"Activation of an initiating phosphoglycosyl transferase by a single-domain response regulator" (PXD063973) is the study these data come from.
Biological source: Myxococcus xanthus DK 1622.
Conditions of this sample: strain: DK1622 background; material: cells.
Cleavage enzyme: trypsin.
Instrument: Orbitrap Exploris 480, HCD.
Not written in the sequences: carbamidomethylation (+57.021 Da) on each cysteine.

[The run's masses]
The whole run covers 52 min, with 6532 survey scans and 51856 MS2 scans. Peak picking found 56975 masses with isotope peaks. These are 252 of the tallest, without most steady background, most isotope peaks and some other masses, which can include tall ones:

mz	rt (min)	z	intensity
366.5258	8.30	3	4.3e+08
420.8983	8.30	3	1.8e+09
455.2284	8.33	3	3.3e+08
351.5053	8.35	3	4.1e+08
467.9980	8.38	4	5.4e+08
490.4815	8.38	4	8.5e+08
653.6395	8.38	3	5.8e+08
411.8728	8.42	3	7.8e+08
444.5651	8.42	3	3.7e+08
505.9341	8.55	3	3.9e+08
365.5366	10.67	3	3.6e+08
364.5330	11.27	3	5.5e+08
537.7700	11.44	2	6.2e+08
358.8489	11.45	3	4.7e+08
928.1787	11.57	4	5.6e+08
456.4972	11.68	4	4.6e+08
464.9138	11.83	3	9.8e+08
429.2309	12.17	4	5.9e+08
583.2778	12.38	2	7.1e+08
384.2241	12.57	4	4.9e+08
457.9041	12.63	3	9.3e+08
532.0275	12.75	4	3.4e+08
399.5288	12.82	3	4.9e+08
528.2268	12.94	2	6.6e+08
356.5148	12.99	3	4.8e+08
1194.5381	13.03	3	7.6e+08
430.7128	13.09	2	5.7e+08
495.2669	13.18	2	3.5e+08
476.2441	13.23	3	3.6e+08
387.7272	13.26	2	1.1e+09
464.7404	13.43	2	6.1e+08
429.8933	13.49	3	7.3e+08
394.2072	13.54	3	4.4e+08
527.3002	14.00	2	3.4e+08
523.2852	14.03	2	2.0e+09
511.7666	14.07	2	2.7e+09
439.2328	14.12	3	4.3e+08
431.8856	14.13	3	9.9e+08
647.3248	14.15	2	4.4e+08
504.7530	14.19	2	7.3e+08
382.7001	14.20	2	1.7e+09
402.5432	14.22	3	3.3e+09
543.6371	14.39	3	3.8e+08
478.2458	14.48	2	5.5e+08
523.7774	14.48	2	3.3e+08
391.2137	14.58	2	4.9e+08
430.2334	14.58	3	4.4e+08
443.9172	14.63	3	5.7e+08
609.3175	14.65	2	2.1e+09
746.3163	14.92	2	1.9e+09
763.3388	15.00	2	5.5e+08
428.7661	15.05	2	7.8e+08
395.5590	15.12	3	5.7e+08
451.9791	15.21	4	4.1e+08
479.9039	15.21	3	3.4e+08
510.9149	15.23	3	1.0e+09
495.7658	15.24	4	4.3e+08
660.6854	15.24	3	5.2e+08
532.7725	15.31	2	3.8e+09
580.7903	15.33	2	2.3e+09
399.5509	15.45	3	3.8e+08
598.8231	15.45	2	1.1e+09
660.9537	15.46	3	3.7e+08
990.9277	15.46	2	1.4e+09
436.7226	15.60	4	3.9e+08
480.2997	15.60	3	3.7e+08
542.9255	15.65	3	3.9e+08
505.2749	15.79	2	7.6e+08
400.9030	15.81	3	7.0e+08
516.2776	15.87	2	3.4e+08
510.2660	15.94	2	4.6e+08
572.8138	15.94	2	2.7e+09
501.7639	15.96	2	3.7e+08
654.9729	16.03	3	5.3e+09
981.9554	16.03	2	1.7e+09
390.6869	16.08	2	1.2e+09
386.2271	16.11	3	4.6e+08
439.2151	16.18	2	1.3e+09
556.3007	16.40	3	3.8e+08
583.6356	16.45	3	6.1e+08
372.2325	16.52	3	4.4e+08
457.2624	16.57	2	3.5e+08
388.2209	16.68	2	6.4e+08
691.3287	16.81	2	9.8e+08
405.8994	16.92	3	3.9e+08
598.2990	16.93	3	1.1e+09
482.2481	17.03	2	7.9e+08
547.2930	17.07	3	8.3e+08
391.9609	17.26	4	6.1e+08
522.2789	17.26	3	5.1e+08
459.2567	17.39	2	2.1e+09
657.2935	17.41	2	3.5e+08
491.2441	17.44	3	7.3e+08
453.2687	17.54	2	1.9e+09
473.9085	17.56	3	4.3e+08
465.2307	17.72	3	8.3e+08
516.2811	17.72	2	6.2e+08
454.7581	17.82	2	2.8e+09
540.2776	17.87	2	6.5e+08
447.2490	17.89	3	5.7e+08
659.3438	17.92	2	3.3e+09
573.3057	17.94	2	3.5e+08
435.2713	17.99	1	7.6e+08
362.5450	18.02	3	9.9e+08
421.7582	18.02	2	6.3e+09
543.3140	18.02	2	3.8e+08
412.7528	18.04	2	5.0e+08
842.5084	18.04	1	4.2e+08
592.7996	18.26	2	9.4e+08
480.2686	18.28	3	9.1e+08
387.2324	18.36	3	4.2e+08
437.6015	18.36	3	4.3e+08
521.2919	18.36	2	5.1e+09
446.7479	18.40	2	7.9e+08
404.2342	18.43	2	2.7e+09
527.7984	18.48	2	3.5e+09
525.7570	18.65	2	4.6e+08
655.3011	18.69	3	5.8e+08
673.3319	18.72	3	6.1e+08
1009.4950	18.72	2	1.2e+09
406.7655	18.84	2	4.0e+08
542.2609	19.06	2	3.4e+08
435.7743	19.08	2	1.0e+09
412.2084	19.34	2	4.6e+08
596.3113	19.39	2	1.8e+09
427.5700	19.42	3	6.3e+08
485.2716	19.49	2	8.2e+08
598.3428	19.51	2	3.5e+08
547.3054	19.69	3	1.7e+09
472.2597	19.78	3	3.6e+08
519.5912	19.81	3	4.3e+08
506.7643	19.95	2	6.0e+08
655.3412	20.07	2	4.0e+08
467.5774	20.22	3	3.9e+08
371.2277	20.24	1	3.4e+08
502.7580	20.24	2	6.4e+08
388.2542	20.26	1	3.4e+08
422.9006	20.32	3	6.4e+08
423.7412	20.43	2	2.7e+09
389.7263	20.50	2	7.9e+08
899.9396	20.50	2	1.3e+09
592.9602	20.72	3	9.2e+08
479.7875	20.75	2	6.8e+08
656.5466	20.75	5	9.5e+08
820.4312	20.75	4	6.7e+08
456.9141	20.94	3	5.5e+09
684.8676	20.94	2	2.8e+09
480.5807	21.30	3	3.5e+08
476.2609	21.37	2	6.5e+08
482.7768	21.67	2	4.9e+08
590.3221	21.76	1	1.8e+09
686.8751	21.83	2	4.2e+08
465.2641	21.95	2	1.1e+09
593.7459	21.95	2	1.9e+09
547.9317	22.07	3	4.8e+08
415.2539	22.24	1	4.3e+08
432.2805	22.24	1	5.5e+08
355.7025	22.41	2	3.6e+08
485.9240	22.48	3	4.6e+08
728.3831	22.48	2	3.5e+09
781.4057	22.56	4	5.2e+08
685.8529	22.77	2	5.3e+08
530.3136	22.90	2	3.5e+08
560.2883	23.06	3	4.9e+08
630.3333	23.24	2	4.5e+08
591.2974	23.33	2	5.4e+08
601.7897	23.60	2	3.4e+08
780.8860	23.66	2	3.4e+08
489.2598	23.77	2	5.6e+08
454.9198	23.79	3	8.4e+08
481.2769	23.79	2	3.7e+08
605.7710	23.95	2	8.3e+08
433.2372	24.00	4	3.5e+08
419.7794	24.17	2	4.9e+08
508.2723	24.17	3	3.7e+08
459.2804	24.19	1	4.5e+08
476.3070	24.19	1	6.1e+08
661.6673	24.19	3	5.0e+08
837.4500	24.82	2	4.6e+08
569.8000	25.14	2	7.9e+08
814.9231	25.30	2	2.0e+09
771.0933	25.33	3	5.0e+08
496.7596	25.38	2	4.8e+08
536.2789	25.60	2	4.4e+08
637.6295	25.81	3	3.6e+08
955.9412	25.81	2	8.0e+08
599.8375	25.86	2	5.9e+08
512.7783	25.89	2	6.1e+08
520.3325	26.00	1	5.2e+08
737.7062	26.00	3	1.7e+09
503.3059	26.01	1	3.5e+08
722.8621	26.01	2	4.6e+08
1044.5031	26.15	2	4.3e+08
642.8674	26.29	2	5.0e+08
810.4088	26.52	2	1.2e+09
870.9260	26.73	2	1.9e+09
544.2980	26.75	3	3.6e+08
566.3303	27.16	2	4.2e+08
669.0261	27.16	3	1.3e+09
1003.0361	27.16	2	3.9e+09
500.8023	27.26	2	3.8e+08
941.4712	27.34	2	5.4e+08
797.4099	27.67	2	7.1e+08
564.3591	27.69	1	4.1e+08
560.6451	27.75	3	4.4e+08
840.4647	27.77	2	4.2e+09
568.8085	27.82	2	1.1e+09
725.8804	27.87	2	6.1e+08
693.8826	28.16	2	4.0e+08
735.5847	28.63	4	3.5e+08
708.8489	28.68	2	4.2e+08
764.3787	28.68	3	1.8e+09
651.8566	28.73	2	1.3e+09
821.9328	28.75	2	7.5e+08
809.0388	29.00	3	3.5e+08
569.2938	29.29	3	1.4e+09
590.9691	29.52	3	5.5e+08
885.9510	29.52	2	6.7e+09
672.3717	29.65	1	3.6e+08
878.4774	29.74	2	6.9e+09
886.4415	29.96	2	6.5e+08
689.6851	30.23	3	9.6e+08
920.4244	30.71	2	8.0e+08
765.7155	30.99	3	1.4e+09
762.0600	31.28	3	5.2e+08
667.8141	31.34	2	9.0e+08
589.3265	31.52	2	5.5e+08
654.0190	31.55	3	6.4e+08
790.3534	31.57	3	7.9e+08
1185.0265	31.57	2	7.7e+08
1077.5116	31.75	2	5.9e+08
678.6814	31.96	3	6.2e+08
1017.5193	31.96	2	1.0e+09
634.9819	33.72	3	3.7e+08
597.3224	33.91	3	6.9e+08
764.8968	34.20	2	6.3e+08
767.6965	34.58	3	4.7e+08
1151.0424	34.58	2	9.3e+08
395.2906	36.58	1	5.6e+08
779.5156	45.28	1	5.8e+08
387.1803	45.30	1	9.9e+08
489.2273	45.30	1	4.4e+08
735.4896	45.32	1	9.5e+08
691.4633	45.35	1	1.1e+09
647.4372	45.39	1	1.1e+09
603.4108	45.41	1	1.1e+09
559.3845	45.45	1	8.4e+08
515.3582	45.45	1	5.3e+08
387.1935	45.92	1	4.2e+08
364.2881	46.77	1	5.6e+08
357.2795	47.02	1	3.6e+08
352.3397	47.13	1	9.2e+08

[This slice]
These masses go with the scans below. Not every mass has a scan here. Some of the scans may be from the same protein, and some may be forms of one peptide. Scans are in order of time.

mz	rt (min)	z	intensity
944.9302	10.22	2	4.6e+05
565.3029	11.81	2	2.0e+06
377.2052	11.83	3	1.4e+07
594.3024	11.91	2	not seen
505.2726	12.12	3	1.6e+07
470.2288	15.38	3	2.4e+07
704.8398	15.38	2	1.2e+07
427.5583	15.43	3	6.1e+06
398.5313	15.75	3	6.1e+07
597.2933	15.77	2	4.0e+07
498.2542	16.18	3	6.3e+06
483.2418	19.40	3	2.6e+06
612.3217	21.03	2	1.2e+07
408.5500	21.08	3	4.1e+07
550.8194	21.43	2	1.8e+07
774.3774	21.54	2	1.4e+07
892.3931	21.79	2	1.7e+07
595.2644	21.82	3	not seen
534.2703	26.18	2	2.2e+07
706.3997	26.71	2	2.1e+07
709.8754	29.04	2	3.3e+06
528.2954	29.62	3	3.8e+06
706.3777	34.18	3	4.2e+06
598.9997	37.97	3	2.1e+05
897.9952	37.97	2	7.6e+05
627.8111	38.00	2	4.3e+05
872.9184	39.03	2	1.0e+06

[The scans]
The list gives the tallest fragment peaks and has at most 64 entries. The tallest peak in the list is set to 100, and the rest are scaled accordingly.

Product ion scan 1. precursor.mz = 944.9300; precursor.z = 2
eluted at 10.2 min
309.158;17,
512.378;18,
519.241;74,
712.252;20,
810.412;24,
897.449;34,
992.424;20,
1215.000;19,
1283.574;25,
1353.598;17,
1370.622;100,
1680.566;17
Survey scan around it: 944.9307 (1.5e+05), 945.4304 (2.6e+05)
Marked peaks:
- 519.24: y6
- 992.42: y11
- 810.41: b8
- 897.45: b9 +S
- 1283.57: b13
- 1370.62: b14 +S
- 1353.60: b14-NH3
Leading candidate: RAPPESATSPDSSSPASASS
ID confidence: tentative
Protein: Uncharacterized protein (MXAN_4293, Q1D4F5), if the peptide is right

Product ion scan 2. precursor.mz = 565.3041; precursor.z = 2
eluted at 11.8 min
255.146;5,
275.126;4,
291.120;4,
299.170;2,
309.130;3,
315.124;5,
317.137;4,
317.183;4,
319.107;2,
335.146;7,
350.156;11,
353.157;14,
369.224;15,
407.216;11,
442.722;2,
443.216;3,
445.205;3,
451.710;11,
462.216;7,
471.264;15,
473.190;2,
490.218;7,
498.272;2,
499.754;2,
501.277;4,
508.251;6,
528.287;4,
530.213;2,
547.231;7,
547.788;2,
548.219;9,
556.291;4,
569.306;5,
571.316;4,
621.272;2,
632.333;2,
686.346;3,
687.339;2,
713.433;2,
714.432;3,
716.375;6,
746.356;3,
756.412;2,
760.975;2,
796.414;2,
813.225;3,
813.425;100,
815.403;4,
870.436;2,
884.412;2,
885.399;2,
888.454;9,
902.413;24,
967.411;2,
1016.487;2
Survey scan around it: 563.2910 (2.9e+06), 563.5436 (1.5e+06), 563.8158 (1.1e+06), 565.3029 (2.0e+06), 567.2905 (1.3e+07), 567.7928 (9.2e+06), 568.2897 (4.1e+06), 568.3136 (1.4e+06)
Marked peaks:
- 369.22: y3 +PPR
- 498.27: y4 +E
- 569.31: y5 +A
- 716.38: y6 +F
- 813.43: y7 +P
- 407.22: y7++
- 471.26: y8++ +K
- 317.18: b3 +TSK
- 632.33: b6 +PFA
- 255.15: y2-NH3
- 299.17: b3-H2O
- 556.29: prec-H2O++
- 445.21: PFAE internal
Leading candidate: TSKPFAEPPR
ID confidence: firm
Protein: Amidophosphoribosyltransferase (purF, Q1DDB0)

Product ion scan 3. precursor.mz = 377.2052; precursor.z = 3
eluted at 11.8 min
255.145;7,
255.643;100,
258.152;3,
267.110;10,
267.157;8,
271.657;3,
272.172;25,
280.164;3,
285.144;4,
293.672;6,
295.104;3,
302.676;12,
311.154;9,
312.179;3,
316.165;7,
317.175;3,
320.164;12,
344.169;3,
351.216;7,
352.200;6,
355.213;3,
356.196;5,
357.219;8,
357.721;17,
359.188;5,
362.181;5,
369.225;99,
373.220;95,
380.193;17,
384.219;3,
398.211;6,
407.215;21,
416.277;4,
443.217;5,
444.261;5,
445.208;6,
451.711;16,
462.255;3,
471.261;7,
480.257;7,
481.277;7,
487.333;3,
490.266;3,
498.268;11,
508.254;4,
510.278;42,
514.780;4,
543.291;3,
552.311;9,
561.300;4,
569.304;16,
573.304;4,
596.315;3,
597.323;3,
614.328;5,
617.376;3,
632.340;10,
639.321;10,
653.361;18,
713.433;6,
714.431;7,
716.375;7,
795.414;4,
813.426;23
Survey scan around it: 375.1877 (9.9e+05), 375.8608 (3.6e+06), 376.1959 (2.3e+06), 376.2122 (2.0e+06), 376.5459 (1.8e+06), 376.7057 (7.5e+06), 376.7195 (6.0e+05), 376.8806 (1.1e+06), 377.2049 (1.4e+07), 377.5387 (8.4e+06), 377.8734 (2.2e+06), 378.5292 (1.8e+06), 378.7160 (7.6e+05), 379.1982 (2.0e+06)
Same neutral mass as scan 2, at another charge and at about the same time. Recurring here: scan 2's b6, y3, y4, y5, y6, y7, y7++ and y8++.
Marked peaks:
- 272.17: y2 +PR
- 369.23: y3 +P
- 498.27: y4 +E
- 569.30: y5 +A
- 716.38: y6 +F
- 813.43: y7 +P
- 407.22: y7++
- 471.26: y8++ +K
- 514.78: y9++ +S
- 561.30: b5
- 632.34: b6 +A
- 255.15: y2-NH3
- 351.22: y3-H2O
- 352.20: y3-NH3
- 480.26: y4-H2O
- 795.41: y7-H2O
- 398.21: y7-H2O++
- 462.26: y8-H2O++
- 543.29: b5-H2O
- 614.33: b6-H2O
- 316.17: PFA internal
- 444.26: KPFA internal
- 445.21: PFAE internal
Leading candidate: TSKPFAEPPR
ID confidence: firm
Protein: Amidophosphoribosyltransferase (purF, Q1DDB0)

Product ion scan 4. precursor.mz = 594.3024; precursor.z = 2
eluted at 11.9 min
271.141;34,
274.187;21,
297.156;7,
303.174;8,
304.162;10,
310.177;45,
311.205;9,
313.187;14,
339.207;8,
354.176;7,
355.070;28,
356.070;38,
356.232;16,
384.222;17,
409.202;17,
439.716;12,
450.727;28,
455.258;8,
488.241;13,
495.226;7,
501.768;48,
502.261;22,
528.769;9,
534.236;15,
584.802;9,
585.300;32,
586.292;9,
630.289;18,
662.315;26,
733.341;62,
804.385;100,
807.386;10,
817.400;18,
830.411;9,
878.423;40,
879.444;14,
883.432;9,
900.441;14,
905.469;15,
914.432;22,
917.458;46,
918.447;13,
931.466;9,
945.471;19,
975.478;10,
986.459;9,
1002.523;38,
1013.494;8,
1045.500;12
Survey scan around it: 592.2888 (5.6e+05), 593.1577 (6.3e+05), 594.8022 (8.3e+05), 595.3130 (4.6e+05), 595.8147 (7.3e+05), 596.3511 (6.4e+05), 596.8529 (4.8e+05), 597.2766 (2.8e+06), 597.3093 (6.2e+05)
Marked peaks:
- 303.17: y3 +AGR
- 534.24: y5 +CA
- 662.32: y6 +Q
- 733.34: y7 +A
- 804.39: y8 +A
- 917.46: y9 +L
- 1045.50: y11 +GA
- 271.14: b4
- 384.22: b5 +L
- 455.26: b6 +A
- 1013.49: b12
- 900.44: y9-NH3
- 450.73: y9-NH3++
- 585.30: prec-H2O++
- 313.19: AGAL internal
Leading candidate: AAGALAAQCAAGR
ID confidence: firm
Protein: SWIM zinc finger domain protein (MXAN_6260, Q1CYY4)

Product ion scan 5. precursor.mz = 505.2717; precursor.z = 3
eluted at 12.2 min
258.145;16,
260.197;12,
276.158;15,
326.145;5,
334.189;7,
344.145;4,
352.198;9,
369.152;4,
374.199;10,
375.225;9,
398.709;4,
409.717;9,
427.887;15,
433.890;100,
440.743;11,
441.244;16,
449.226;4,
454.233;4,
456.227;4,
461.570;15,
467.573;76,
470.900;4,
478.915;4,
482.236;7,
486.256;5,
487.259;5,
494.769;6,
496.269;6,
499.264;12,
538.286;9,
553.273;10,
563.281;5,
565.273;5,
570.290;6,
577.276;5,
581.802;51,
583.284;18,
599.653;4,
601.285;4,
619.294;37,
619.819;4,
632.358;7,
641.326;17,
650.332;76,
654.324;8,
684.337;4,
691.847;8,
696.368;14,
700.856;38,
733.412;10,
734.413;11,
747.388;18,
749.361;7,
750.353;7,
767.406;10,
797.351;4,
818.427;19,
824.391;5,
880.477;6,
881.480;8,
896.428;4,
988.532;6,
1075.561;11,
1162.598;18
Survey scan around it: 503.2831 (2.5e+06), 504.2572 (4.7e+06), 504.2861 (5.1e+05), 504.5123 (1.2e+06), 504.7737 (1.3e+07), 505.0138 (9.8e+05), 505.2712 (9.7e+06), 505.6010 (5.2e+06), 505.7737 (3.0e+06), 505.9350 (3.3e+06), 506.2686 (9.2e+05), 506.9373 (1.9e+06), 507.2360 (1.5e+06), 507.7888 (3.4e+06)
Marked peaks:
- 276.16: y2 +EK
- 375.23: y3 +V
- 619.29: y5 +DE
- 747.39: y6 +K
- 374.20: y6++
- 818.43: y7 +A
- 409.72: y7++
- 988.53: y9 +GL
- 494.77: y9++
- 1075.56: y10 +S
- 538.29: y10++
- 1162.60: y11 +S
- 581.80: y11++
- 650.33: y12++ +H
- 433.89: y12+++
- 700.86: y13++ +T
- 467.57: y13+++
- 352.20: b3 +ITH
- 583.28: b6 +SSG
- 696.37: b7 +L
- 767.41: b8 +A
- 570.29: b11++ +KDE
- 619.82: b12++ +V
- 258.15: y2-H2O
- 486.26: y4-H2O
- 601.29: y5-H2O
- 641.33: y12-H2O++
- 691.85: y13-H2O++
- 334.19: b3-H2O
- 565.27: b6-H2O
- 499.26: prec-H2O+++
- 326.15: THS internal
- 344.15: DEV internal
- 369.15: HSSG internal
Leading candidate: ITHSSGLAKDEVEK
ID confidence: good
Protein: Chaperone protein DnaK (dnaK, Q1D7I0)

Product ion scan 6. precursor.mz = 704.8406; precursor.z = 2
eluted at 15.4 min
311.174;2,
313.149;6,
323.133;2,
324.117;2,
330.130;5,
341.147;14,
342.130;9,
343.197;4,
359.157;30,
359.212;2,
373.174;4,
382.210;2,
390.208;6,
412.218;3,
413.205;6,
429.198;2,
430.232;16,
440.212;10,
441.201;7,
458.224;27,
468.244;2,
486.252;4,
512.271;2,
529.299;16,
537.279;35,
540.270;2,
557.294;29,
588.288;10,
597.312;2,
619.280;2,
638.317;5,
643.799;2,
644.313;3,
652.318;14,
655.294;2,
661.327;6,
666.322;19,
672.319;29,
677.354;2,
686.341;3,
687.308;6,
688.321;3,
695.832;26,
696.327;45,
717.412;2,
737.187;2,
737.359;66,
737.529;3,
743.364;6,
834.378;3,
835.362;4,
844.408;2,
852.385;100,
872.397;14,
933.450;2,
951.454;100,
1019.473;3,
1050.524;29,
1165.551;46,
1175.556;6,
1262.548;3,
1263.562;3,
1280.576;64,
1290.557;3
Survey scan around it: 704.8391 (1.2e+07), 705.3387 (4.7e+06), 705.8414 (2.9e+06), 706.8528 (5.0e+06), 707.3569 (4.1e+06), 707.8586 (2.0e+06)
Marked peaks:
- 390.21: y3 +RQS
- 537.28: y4 +F
- 666.32: y5 +E
- 737.36: y6 +A
- 852.39: y7 +D
- 951.45: y8 +V
- 1050.52: y9 +V
- 1165.55: y10 +D
- 1280.58: y11 +D
- 359.16: b3 +KDD
- 458.22: b4 +V
- 557.29: b5 +V
- 672.32: b6 +D
- 743.36: b7 +A
- 872.40: b8 +E
- 1019.47: b9 +F
- 588.29: b10++ +R
- 652.32: b11++ +Q
- 834.38: y7-H2O
- 835.36: y7-NH3
- 933.45: y8-H2O
- 341.15: b3-H2O
- 342.13: b3-NH3
- 440.21: b4-H2O
- 441.20: b4-NH3
- 540.27: b5-NH3
- 655.29: b6-NH3
- 643.80: b11-NH3++
- 430.23: a4
- 529.30: a5
- 844.41: a8
- 695.83: prec-H2O++
- 696.33: prec-NH3++
- 330.13: DDV internal
- 429.20: DDVV internal
Leading candidate: KDDVVDAEFRQS
ID confidence: firm
Protein: Chaperone protein DnaK (dnaK, Q1D7I0)

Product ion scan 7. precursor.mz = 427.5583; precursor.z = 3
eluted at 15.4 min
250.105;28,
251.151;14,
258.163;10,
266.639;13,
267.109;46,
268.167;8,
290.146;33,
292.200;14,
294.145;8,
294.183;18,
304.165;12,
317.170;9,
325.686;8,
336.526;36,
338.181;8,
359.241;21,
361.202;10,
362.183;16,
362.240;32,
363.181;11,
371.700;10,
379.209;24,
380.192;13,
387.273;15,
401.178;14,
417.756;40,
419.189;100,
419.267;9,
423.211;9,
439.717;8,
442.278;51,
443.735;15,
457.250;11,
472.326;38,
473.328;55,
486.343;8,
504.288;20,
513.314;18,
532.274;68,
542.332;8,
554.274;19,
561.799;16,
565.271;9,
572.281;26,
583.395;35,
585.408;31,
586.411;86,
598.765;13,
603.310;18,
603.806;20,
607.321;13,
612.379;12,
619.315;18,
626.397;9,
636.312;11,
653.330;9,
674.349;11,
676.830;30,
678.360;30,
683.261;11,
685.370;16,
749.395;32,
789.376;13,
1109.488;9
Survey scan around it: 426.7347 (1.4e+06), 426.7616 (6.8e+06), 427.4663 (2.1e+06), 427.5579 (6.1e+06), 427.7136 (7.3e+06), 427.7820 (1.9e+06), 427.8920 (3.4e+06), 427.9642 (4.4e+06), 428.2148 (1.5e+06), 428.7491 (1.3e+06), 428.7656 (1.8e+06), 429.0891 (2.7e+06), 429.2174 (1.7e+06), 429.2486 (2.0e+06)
Marked peaks:
- 290.15: y2 +DR
- 419.19: y3 +E
- 532.27: y4 +I
- 266.64: y4++
- 603.31: y5 +A
- 674.35: y6 +A
- 789.38: y7 +D
- 379.21: b3 +LQH
- 607.32: b5 +ID
- 304.17: b5++
- 678.36: b6 +A
- 749.40: b7 +A
- 401.18: y3-H2O
- 361.20: b3-H2O
- 362.18: b3-NH3
Leading candidate: LQHIDAAIEDR
ID confidence: firm
Protein: Uncharacterized protein (MXAN_4293, Q1D4F5)

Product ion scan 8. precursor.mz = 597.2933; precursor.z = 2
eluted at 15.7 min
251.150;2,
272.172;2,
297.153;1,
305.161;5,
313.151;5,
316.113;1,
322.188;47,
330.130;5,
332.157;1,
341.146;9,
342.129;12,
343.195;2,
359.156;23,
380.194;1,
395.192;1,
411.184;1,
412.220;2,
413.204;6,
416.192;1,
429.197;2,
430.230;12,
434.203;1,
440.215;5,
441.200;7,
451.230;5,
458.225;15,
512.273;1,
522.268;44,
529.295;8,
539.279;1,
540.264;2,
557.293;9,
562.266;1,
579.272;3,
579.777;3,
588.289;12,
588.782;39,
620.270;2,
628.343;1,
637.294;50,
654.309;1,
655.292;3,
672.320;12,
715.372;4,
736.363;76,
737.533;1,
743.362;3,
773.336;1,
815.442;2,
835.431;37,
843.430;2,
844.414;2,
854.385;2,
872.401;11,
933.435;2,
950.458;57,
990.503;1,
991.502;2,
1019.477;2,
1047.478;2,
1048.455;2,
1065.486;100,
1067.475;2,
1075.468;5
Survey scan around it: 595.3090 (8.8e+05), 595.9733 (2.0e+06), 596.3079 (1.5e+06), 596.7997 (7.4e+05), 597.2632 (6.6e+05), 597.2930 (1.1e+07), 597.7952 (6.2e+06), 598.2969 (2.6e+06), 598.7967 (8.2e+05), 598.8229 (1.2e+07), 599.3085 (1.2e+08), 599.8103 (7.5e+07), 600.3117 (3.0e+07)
Compared with scan 6, the neutral mass is about 215.09 Da lighter. The peaks in common include scan 6's b3, b4, b5, b6, b7, b8 and b9. Shifted by that mass: that scan's y4 to 322.19 (y2 here), y5 to 451.23 (y3 here), y6 to 522.27 (y4 here), y7 to 637.29 (y5 here), y8 to 736.36 (y6 here).
Marked peaks:
- 322.19: y2 +FR
- 451.23: y3 +E
- 522.27: y4 +A
- 637.29: y5 +D
- 736.36: y6 +V
- 835.43: y7 +V
- 950.46: y8 +D
- 1065.49: y9 +D
- 359.16: b3 +KDD
- 458.23: b4 +V
- 557.29: b5 +V
- 672.32: b6 +D
- 743.36: b7 +A
- 872.40: b8 +E
- 1019.48: b9 +F
- 305.16: y2-NH3
- 434.20: y3-NH3
- 620.27: y5-NH3
- 933.44: y8-NH3
- 1047.48: y9-H2O
- 1048.46: y9-NH3
- 341.15: b3-H2O
- 342.13: b3-NH3
- 440.22: b4-H2O
- 441.20: b4-NH3
- 539.28: b5-H2O
- 540.26: b5-NH3
- 654.31: b6-H2O
- 655.29: b6-NH3
- 854.39: b8-H2O
- 430.23: a4
- 529.30: a5
- 588.29: prec-H2O++
- 588.78: prec-NH3++
- 316.11: DAE internal
- 330.13: DDV internal
- 429.20: DDVV internal
Leading candidate: KDDVVDAEFR
ID confidence: firm
Protein: Chaperone protein DnaK (dnaK, Q1D7I0)

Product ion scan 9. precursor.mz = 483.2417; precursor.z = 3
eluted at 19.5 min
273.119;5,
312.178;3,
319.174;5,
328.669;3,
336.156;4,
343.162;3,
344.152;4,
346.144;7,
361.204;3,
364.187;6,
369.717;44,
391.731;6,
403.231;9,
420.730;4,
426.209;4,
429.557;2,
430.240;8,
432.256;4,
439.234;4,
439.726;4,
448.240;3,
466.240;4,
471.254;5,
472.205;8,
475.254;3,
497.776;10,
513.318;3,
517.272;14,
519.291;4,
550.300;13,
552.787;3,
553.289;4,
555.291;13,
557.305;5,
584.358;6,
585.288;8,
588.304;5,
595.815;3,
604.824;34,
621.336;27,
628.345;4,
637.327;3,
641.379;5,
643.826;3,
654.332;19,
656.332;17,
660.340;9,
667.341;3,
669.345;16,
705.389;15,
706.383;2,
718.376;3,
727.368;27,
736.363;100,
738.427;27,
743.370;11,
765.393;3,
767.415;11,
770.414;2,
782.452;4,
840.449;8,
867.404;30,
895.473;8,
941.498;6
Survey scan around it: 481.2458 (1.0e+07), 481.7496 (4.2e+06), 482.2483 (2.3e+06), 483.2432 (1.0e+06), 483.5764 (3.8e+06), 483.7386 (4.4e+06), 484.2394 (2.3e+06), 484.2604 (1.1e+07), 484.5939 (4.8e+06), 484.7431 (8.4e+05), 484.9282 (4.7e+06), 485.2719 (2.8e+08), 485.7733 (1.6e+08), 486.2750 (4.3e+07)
Marked peaks:
- 312.18: y2 +HR
- 472.21: y3 +C
- 585.29: y4 +L
- 656.33: y5 +A
- 328.67: y5++
- 727.37: y6 +A
- 364.19: y6++
- 840.45: y7 +I
- 420.73: y7++
- 941.50: y8 +T
- 471.25: y8++
- 552.79: y9++ +Y
- 588.30: y10++ +A
- 273.12: b3 +SGQ
- 643.83: y11-NH3++
- 553.29: y9++ 13C
Leading candidate: SGQAYTIAALCHR
ID confidence: firm
Protein: Uncharacterized protein (MXAN_7136, Q1CWH4)
Probable second peptide in the scan: VMDAFVER/2 at m/z 483.74, with b3 346.14, y3 403.23, y4 550.30, y5 621.34, y6 736.36, y7 867.40

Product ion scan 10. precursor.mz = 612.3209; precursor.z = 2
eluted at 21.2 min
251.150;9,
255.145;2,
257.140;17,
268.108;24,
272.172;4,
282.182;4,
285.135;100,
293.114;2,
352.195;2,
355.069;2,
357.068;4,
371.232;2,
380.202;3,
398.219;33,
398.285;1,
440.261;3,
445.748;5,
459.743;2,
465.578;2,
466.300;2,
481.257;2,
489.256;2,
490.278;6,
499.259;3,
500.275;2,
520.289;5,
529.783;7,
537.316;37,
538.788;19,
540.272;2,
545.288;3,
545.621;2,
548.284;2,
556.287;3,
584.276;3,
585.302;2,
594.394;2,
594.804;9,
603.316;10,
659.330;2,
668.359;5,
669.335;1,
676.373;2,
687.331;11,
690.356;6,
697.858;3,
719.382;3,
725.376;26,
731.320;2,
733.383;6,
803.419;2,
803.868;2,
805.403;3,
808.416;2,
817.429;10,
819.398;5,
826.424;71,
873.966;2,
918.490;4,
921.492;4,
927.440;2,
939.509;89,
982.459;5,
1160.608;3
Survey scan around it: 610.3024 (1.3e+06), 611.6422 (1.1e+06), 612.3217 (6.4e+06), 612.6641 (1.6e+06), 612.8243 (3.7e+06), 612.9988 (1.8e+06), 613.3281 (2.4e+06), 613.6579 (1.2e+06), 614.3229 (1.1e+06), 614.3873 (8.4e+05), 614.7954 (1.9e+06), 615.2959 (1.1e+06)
Marked peaks:
- 272.17: y2 +PR
- 440.26: y4 +PA
- 537.32: y5 +P
- 668.36: y6 +M
- 725.38: y7 +G
- 826.42: y8 +T
- 939.51: y9 +L
- 538.79: y10++ +H
- 285.14: b2 +FH
- 398.22: b3 +L
- 556.29: b5 +TG
- 687.33: b6 +M
- 255.15: y2-NH3
- 520.29: y5-NH3
- 808.42: y8-H2O
- 921.49: y9-H2O
- 529.78: y10-H2O++
- 481.26: b4-H2O
- 257.14: a2
- 659.33: a6
- 603.32: prec-H2O++
- 251.15: HL internal
- 352.20: HLT internal
Leading candidate: FHLTGMPPAPR
ID confidence: firm
Protein: Chaperone protein DnaK (dnaK, Q1D7I0)

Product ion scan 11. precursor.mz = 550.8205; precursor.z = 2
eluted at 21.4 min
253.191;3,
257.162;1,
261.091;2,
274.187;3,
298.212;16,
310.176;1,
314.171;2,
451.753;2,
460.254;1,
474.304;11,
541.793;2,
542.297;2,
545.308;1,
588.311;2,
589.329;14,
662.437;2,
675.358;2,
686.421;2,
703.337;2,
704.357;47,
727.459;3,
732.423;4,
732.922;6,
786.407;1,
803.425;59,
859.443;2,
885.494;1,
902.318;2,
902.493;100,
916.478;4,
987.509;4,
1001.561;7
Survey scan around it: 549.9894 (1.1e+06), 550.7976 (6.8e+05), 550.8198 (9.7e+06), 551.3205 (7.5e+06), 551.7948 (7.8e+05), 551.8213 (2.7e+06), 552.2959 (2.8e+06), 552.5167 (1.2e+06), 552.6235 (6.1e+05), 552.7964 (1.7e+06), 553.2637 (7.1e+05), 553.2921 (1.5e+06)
Marked peaks:
- 274.19: y2 +VR
- 474.30: y4 +SI
- 589.33: y5 +D
- 704.36: y6 +D
- 803.43: y7 +V
- 902.49: y8 +V
- 451.75: y8++
- 1001.56: y9 +V
- 298.21: b3 +VVV
- 257.16: y2-NH3
- 314.17: VVD internal
Leading candidate: VVVVDDSIVR
ID confidence: firm
Protein: Amidophosphoribosyltransferase (purF, Q1DDB0)

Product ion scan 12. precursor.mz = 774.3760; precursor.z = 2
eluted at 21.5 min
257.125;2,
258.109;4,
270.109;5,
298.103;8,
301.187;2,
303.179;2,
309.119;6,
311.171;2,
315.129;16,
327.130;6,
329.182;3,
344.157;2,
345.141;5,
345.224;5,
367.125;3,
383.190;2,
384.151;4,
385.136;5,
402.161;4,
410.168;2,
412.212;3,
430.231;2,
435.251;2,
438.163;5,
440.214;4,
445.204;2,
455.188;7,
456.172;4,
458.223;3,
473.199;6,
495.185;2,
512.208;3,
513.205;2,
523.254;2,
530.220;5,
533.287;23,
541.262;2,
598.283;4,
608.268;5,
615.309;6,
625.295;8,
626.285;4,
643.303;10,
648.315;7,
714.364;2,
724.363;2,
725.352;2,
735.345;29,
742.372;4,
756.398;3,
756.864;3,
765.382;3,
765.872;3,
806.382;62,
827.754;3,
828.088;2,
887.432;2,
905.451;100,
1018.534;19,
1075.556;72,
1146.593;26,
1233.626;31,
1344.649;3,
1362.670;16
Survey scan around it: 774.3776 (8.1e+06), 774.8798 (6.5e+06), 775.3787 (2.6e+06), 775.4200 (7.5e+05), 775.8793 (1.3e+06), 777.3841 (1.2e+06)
Marked peaks:
- 345.22: y3 +GLR
- 533.29: y5 +GM
- 648.32: y6 +D
- 735.35: y7 +S
- 806.38: y8 +A
- 905.45: y9 +V
- 1018.53: y10 +I
- 1075.56: y11 +G
- 1146.59: y12 +A
- 1233.63: y13 +S
- 1362.67: y14 +E
- 315.13: b3 +GQE
- 402.16: b4 +S
- 473.20: b5 +A
- 530.22: b6 +G
- 643.30: b7 +I
- 742.37: b8 +V
- 887.43: y9-H2O
- 1344.65: y14-H2O
- 298.10: b3-NH3
- 384.15: b4-H2O
- 385.14: b4-NH3
- 455.19: b5-H2O
- 456.17: b5-NH3
- 512.21: b6-H2O
- 625.30: b7-H2O
- 724.36: b8-H2O
- 725.35: b8-NH3
- 445.20: a5
- 615.31: a7
- 258.11: QE internal
- 327.13: QES-H2O internal
- 329.18: SAGI internal
- 345.14: QES internal
Leading candidate: GQESAGIVASDGMGLR
ID confidence: firm
Protein: Amidophosphoribosyltransferase (purF, Q1DDB0)

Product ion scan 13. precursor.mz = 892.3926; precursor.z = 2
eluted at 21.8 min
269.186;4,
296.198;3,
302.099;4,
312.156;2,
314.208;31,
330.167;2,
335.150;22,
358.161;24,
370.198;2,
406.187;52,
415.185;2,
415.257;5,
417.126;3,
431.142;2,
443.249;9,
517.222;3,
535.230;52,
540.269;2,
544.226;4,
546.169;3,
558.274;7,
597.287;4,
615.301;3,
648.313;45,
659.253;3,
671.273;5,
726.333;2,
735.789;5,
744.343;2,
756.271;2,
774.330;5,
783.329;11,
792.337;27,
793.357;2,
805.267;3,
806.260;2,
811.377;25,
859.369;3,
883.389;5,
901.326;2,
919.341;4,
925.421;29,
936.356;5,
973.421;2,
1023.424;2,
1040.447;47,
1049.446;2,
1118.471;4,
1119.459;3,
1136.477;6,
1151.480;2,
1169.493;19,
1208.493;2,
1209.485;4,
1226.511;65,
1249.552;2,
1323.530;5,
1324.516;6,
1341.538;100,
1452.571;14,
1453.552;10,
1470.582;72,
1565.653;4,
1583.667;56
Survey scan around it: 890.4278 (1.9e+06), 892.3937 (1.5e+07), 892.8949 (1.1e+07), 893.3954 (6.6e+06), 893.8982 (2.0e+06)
Marked peaks:
- 335.15: y2 +CR
- 406.19: y3 +A
- 535.23: y4 +E
- 648.31: y5 +L
- 811.38: y6 +Y
- 925.42: y7 +N
- 1040.45: y8 +D
- 1169.49: y9 +E
- 1226.51: y10 +G
- 1341.54: y11 +D
- 671.27: y11++
- 1470.58: y12 +E
- 735.79: y12++
- 1583.67: y13 +L
- 792.34: y13++
- 314.21: b3 +TVL
- 443.25: b4 +E
- 558.27: b5 +D
- 615.30: b6 +G
- 744.34: b7 +E
- 859.37: b8 +D
- 1136.48: b10 +NY
- 1249.55: b11 +L
- 517.22: y4-H2O
- 1023.42: y8-NH3
- 1151.48: y9-H2O
- 1208.49: y10-H2O
- 1209.49: y10-NH3
- 1323.53: y11-H2O
- 1324.52: y11-NH3
- 1452.57: y12-H2O
- 1453.55: y12-NH3
- 1565.65: y13-H2O
- 783.33: y13-H2O++
- 296.20: b3-H2O
- 540.27: b5-H2O
- 597.29: b6-H2O
- 726.33: b7-H2O
- 1118.47: b10-H2O
- 1119.46: b10-NH3
- 415.26: a4
- 883.39: prec-H2O++
- 302.10: EDG internal
- 358.16: LED internal
- 415.19: LEDG internal
- 417.13: DGED internal
- 431.14: EDGE internal
Leading candidate: TVLEDGEDNYLEACR
ID confidence: firm
Protein: Uncharacterized protein (MXAN_7136, Q1CWH4)

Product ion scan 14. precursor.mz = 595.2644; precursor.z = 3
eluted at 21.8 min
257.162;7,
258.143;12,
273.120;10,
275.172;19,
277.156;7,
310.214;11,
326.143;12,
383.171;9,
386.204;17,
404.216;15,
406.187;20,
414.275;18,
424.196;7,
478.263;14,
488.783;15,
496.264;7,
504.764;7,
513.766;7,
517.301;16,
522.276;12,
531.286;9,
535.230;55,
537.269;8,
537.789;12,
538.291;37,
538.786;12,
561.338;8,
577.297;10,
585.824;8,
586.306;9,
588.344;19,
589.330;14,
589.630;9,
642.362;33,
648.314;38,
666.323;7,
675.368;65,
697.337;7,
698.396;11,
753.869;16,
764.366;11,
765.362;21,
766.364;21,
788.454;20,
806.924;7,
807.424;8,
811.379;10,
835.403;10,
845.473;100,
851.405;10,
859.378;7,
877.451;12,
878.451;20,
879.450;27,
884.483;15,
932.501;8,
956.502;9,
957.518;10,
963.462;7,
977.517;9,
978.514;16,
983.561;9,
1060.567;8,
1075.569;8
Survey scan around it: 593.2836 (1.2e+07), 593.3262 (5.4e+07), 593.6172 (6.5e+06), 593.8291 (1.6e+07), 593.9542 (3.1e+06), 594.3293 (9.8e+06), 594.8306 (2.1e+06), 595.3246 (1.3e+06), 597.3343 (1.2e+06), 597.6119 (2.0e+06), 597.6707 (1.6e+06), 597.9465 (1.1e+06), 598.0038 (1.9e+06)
The same neutral mass as scan 13, at another charge and at about the same time. Recurring here: scan 13's y3, y4, y5 and y6.
Marked peaks:
- 406.19: y3 +ACR
- 535.23: y4 +E
- 648.31: y5 +L
- 811.38: y6 +Y
Leading candidate: TVLEDGEDNYLEACR
ID confidence: good
Protein: Uncharacterized protein (MXAN_7136, Q1CWH4)

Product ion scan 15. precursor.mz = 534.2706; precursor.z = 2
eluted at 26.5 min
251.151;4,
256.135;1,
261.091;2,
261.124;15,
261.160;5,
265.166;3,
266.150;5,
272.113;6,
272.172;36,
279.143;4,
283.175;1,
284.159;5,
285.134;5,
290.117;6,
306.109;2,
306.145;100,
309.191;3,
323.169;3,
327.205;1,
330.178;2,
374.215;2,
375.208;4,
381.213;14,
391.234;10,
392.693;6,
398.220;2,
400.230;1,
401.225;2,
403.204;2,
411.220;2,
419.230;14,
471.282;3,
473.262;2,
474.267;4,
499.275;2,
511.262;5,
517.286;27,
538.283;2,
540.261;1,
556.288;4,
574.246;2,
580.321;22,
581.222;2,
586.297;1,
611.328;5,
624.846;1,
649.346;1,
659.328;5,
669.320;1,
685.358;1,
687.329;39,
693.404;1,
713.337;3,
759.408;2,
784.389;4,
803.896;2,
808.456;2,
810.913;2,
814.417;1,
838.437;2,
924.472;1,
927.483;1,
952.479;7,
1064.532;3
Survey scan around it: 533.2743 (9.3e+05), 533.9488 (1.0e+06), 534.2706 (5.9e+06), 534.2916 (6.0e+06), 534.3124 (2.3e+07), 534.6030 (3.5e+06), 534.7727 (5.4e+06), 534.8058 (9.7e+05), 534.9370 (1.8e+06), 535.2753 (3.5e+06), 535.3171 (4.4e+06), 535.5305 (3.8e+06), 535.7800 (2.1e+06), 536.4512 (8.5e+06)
Against scan 10, this peptide measures about 156.10 Da lighter. Recurring here: scan 10's b2, b3, b5 and b6. Moved by the same mass: scan 10's y4 to 284.16 (y3 here), y5 to 381.21 (y4 here).
Marked peaks:
- 284.16: y3 +PAP
- 381.21: y4 +P
- 285.13: b2 +FH
- 398.22: b3 +L
- 499.28: b4 +T
- 556.29: b5 +G
- 687.33: b6 +M
- 784.39: b7 +P
- 392.69: b7++
- 952.48: b9 +PA
- 266.15: y3-H2O
- 538.28: b5-H2O
- 669.32: b6-H2O
- 924.47: a9
- 290.12: TGM internal
- 403.20: LTGM internal
Leading candidate: FHLTGMPPAP
ID confidence: firm
Protein: Chaperone protein DnaK (dnaK, Q1D7I0)

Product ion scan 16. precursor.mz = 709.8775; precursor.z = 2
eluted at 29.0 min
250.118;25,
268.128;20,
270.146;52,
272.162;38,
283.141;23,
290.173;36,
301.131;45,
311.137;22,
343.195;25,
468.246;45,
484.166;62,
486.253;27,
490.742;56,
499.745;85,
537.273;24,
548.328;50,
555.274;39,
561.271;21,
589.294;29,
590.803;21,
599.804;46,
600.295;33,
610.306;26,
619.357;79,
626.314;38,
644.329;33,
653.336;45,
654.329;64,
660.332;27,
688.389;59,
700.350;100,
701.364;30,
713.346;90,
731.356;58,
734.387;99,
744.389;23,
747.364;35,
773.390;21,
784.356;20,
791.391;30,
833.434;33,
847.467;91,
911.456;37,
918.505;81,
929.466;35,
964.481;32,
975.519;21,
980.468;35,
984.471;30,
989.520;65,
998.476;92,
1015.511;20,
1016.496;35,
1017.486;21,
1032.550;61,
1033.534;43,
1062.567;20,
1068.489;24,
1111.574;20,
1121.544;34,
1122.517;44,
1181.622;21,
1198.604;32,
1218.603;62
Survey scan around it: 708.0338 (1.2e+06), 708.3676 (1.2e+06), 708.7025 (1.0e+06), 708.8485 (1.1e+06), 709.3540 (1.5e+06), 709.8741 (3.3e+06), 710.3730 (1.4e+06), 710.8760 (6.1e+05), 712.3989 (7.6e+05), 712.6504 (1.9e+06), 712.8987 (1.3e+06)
Marked peaks:
- 290.17: y3 +SAL
- 688.39: y7
- 975.52: y10 +EAS
- 272.16: b3 +TIG
- 343.20: b4 +A
- 644.33: b7 +TEA
- 731.36: b8 +S
- 929.47: b10 +PT
- 1016.50: b11 +S
- 555.27: b6-H2O
- 626.31: b7-H2O
- 713.35: b8-H2O
- 911.46: b10-H2O
- 998.48: b11-H2O
- 1111.57: b12-H2O
- 1198.60: b13-H2O
- 701.36: prec-NH3++
Leading candidate: TIGATEASPTSLSAL
ID confidence: good
Protein: Uncharacterized protein (MXAN_7136, Q1CWH4)

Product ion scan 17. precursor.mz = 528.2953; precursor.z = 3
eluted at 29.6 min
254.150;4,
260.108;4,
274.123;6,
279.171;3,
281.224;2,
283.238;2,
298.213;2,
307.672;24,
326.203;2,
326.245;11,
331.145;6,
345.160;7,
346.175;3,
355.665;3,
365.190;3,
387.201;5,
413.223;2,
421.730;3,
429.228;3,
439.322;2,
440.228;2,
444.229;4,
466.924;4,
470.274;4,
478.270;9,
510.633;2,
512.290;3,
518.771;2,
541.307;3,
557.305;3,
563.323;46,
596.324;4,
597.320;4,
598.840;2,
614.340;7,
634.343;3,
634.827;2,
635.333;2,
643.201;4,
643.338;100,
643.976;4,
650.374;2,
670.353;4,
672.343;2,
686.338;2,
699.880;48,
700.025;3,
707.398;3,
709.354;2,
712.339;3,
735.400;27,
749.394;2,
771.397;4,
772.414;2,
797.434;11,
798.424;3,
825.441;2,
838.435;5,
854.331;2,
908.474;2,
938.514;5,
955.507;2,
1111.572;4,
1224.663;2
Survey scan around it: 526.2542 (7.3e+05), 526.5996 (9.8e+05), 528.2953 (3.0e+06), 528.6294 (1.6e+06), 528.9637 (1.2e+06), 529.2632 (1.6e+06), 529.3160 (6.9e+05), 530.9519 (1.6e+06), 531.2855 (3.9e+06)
Marked peaks:
- 387.20: y3 +PDR
- 614.34: y5 +AR
- 307.67: y5++
- 365.19: y6++ +D
- 421.73: y7++ +L
- 478.27: y8++ +L
- 563.32: y10++ +AV
- 643.34: y11++ +C
- 429.23: y11+++
- 699.88: y12++ +I
- 466.92: y12+++
- 735.40: y13++ +A
- 298.21: b3 +LAI
- 598.84: b11++
- 596.32: y5-H2O
- 712.34: y6-NH3
- 938.51: y8-NH3
- 634.83: y11-NH3++
- 274.12: IC internal
- 326.25: VLL internal
- 331.15: CAV internal
- 345.16: AIC internal
- 440.23: DARP internal
- 444.23: ICAV internal
- 635.33: y11-NH3++ 13C
Leading candidate: LAICAVLLDARPDR
ID confidence: firm
Protein: Uncharacterized protein (MXAN_7136, Q1CWH4)

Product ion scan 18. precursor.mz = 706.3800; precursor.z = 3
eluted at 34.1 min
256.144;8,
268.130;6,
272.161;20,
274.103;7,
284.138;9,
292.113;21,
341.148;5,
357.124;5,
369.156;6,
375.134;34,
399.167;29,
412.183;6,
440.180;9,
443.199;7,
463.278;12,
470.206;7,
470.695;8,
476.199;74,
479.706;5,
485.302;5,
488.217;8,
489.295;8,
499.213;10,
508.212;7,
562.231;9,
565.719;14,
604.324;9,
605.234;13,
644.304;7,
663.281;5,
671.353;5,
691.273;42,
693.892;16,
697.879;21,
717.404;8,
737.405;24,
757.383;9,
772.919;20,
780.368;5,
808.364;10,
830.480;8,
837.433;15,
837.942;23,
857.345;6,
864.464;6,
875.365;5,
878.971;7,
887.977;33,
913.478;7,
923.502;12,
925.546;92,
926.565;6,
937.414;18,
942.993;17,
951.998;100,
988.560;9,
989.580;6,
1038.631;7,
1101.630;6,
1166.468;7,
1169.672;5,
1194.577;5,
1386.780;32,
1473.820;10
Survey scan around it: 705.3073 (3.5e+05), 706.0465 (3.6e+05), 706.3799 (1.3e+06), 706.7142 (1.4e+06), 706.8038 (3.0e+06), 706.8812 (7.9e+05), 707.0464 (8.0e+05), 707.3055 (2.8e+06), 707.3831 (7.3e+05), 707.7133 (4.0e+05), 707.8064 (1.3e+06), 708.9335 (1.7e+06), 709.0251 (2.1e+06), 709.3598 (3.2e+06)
Compared with scan 16, this peptide measures about 698.38 Da heavier. Shared peaks include scan 16's b3. Shifted by that mass: scan 16's y3 to 988.56 (y8 here), y7 to 1386.78 (y12 here).
Marked peaks:
- 489.30: y3 +RWK
- 604.32: y4 +D
- 717.40: y5 +L
- 830.48: y6 +L
- 988.56: y8 +SA
- 1101.63: y9 +L
- 1386.78: y12 +PTS
- 693.89: y12++
- 1473.82: y13 +S
- 737.41: y13++
- 772.92: y14++ +A
- 837.43: y15++ +E
- 887.98: y16++ +T
- 923.50: y17++ +A
- 952.00: y18++ +G
- 272.16: b3 +TIG
- 878.97: y16-H2O++
- 942.99: y18-H2O++
Leading candidate: TIGATEASPTSLSALLDRWK
ID confidence: firm
Protein: Uncharacterized protein (MXAN_7136, Q1CWH4)

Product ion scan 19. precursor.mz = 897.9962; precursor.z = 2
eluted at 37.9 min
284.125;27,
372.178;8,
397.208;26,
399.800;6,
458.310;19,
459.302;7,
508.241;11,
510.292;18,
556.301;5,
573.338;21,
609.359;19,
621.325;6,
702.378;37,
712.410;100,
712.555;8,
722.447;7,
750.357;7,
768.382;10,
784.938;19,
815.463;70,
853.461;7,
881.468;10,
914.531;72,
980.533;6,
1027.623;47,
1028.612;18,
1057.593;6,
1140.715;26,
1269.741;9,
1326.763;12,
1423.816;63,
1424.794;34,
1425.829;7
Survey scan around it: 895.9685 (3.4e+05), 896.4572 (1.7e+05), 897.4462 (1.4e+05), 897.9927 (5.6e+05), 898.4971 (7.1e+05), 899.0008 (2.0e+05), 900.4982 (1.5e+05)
Marked peaks:
- 458.31: y4
- 573.34: y5 +N[+0.9840]
- 702.38: y6 +E
- 815.46: y7 +I
- 914.53: y8 +V
- 1027.62: y9 +L
- 1140.72: y10 +L
- 1269.74: y11 +E
- 1326.76: y12 +G
- 1423.82: y13 +P
- 712.41: y13++
- 372.18: b3 +ELE
- 768.38: b7
- 881.47: b8 +L
- 980.53: b9 +V
- 508.24: b5-H2O
- 284.13: EPG internal
- 397.21: LEPG internal
- 510.29: PGELL internal
- 609.36: PGELLV internal
Leading candidate: ELEPGELLVIEN[+0.9840]GLLR
ID confidence: firm
Protein: Amidophosphoribosyltransferase (purF, Q1DDB0)

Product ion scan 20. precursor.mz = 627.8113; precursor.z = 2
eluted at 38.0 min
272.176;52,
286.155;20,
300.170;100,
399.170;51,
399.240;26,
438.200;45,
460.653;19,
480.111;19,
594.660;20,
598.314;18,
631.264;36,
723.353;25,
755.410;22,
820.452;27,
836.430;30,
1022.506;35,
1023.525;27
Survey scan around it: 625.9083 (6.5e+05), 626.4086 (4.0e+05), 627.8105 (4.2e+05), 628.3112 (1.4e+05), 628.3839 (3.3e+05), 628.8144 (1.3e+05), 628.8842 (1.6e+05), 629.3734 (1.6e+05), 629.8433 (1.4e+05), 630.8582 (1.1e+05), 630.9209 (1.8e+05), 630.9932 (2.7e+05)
Marked peaks:
- 631.26: y5
- 300.17: b2 +WL
- 399.24: b3 +V
- 836.43: b7
- 1022.51: b8 +W
- 272.18: a2
- 286.16: WV internal
- 438.20: PQPD internal
Leading candidate: WLVPQPDWVD
ID confidence: firm
Protein: Uncharacterized protein (MXAN_7136, Q1CWH4)

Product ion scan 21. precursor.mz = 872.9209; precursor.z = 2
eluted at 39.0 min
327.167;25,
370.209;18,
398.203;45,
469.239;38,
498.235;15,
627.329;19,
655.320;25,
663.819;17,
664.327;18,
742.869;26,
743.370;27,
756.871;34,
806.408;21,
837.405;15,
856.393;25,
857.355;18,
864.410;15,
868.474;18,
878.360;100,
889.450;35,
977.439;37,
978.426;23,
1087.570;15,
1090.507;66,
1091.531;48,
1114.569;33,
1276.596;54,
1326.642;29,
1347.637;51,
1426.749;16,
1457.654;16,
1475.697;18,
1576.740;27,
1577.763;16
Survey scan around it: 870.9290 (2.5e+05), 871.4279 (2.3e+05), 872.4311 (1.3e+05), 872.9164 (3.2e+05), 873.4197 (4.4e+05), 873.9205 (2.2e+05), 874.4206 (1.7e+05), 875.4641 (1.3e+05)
Marked peaks: no assignments
Leading candidate: not identified

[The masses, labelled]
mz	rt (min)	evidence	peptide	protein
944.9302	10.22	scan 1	RAPPESATSPDSSSPASASS (uncertain)	Uncharacterized protein (Q1D4F5), if the peptide is right
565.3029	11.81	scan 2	TSKPFAEPPR	purF
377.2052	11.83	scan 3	TSKPFAEPPR	purF
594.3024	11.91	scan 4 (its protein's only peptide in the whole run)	AAGALAAQCAAGR	SWIM zinc finger domain protein (Q1CYY4) (rests on one peptide)
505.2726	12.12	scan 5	ITHSSGLAKDEVEK	dnaK
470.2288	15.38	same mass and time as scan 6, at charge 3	KDDVVDAEFRQS	dnaK
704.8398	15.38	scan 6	KDDVVDAEFRQS	dnaK
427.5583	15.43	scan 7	LQHIDAAIEDR	Uncharacterized protein (Q1D4F5)
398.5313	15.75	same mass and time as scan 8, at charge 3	KDDVVDAEFR	dnaK
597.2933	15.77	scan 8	KDDVVDAEFR	dnaK
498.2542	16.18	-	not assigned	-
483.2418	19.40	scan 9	SGQAYTIAALCHR	Uncharacterized protein (Q1CWH4)
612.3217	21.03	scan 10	FHLTGMPPAPR	dnaK
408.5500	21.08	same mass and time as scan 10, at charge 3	FHLTGMPPAPR	dnaK
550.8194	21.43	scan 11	VVVVDDSIVR	purF
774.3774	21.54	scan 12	GQESAGIVASDGMGLR	purF
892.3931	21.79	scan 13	TVLEDGEDNYLEACR	Uncharacterized protein (Q1CWH4)
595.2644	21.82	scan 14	TVLEDGEDNYLEACR	Uncharacterized protein (Q1CWH4)
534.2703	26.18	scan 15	FHLTGMPPAP	dnaK
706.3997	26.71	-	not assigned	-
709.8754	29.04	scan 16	TIGATEASPTSLSAL	Uncharacterized protein (Q1CWH4)
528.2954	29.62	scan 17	LAICAVLLDARPDR	Uncharacterized protein (Q1CWH4)
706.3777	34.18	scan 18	TIGATEASPTSLSALLDRWK	Uncharacterized protein (Q1CWH4)
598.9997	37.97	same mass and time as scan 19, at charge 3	ELEPGELLVIEN[+0.9840]GLLR	purF
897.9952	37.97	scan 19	ELEPGELLVIEN[+0.9840]GLLR	purF
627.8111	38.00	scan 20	WLVPQPDWVD	Uncharacterized protein (Q1CWH4)
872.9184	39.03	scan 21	not assigned	-

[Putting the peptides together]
- Scans 2, 3, 11, 12 and 19: 4 peptides of Amidophosphoribosyltransferase (purF, Q1DDB0). These scans cover residues 44-59, 225-250 and 360-369 of its 478 residues.
- Scans 5, 6, 8, 10 and 15: 5 peptides of Chaperone protein DnaK (dnaK, Q1D7I0). These scans cover residues 450-460, 494-507 and 625-636 of its 636 residues.
- Scans 9, 13, 14, 16, 17, 18 and 20: 6 peptides of Uncharacterized protein (MXAN_7136, Q1CWH4). These scans cover residues 33-45, 47-60, 144-178 and 266-275 of its 275 residues.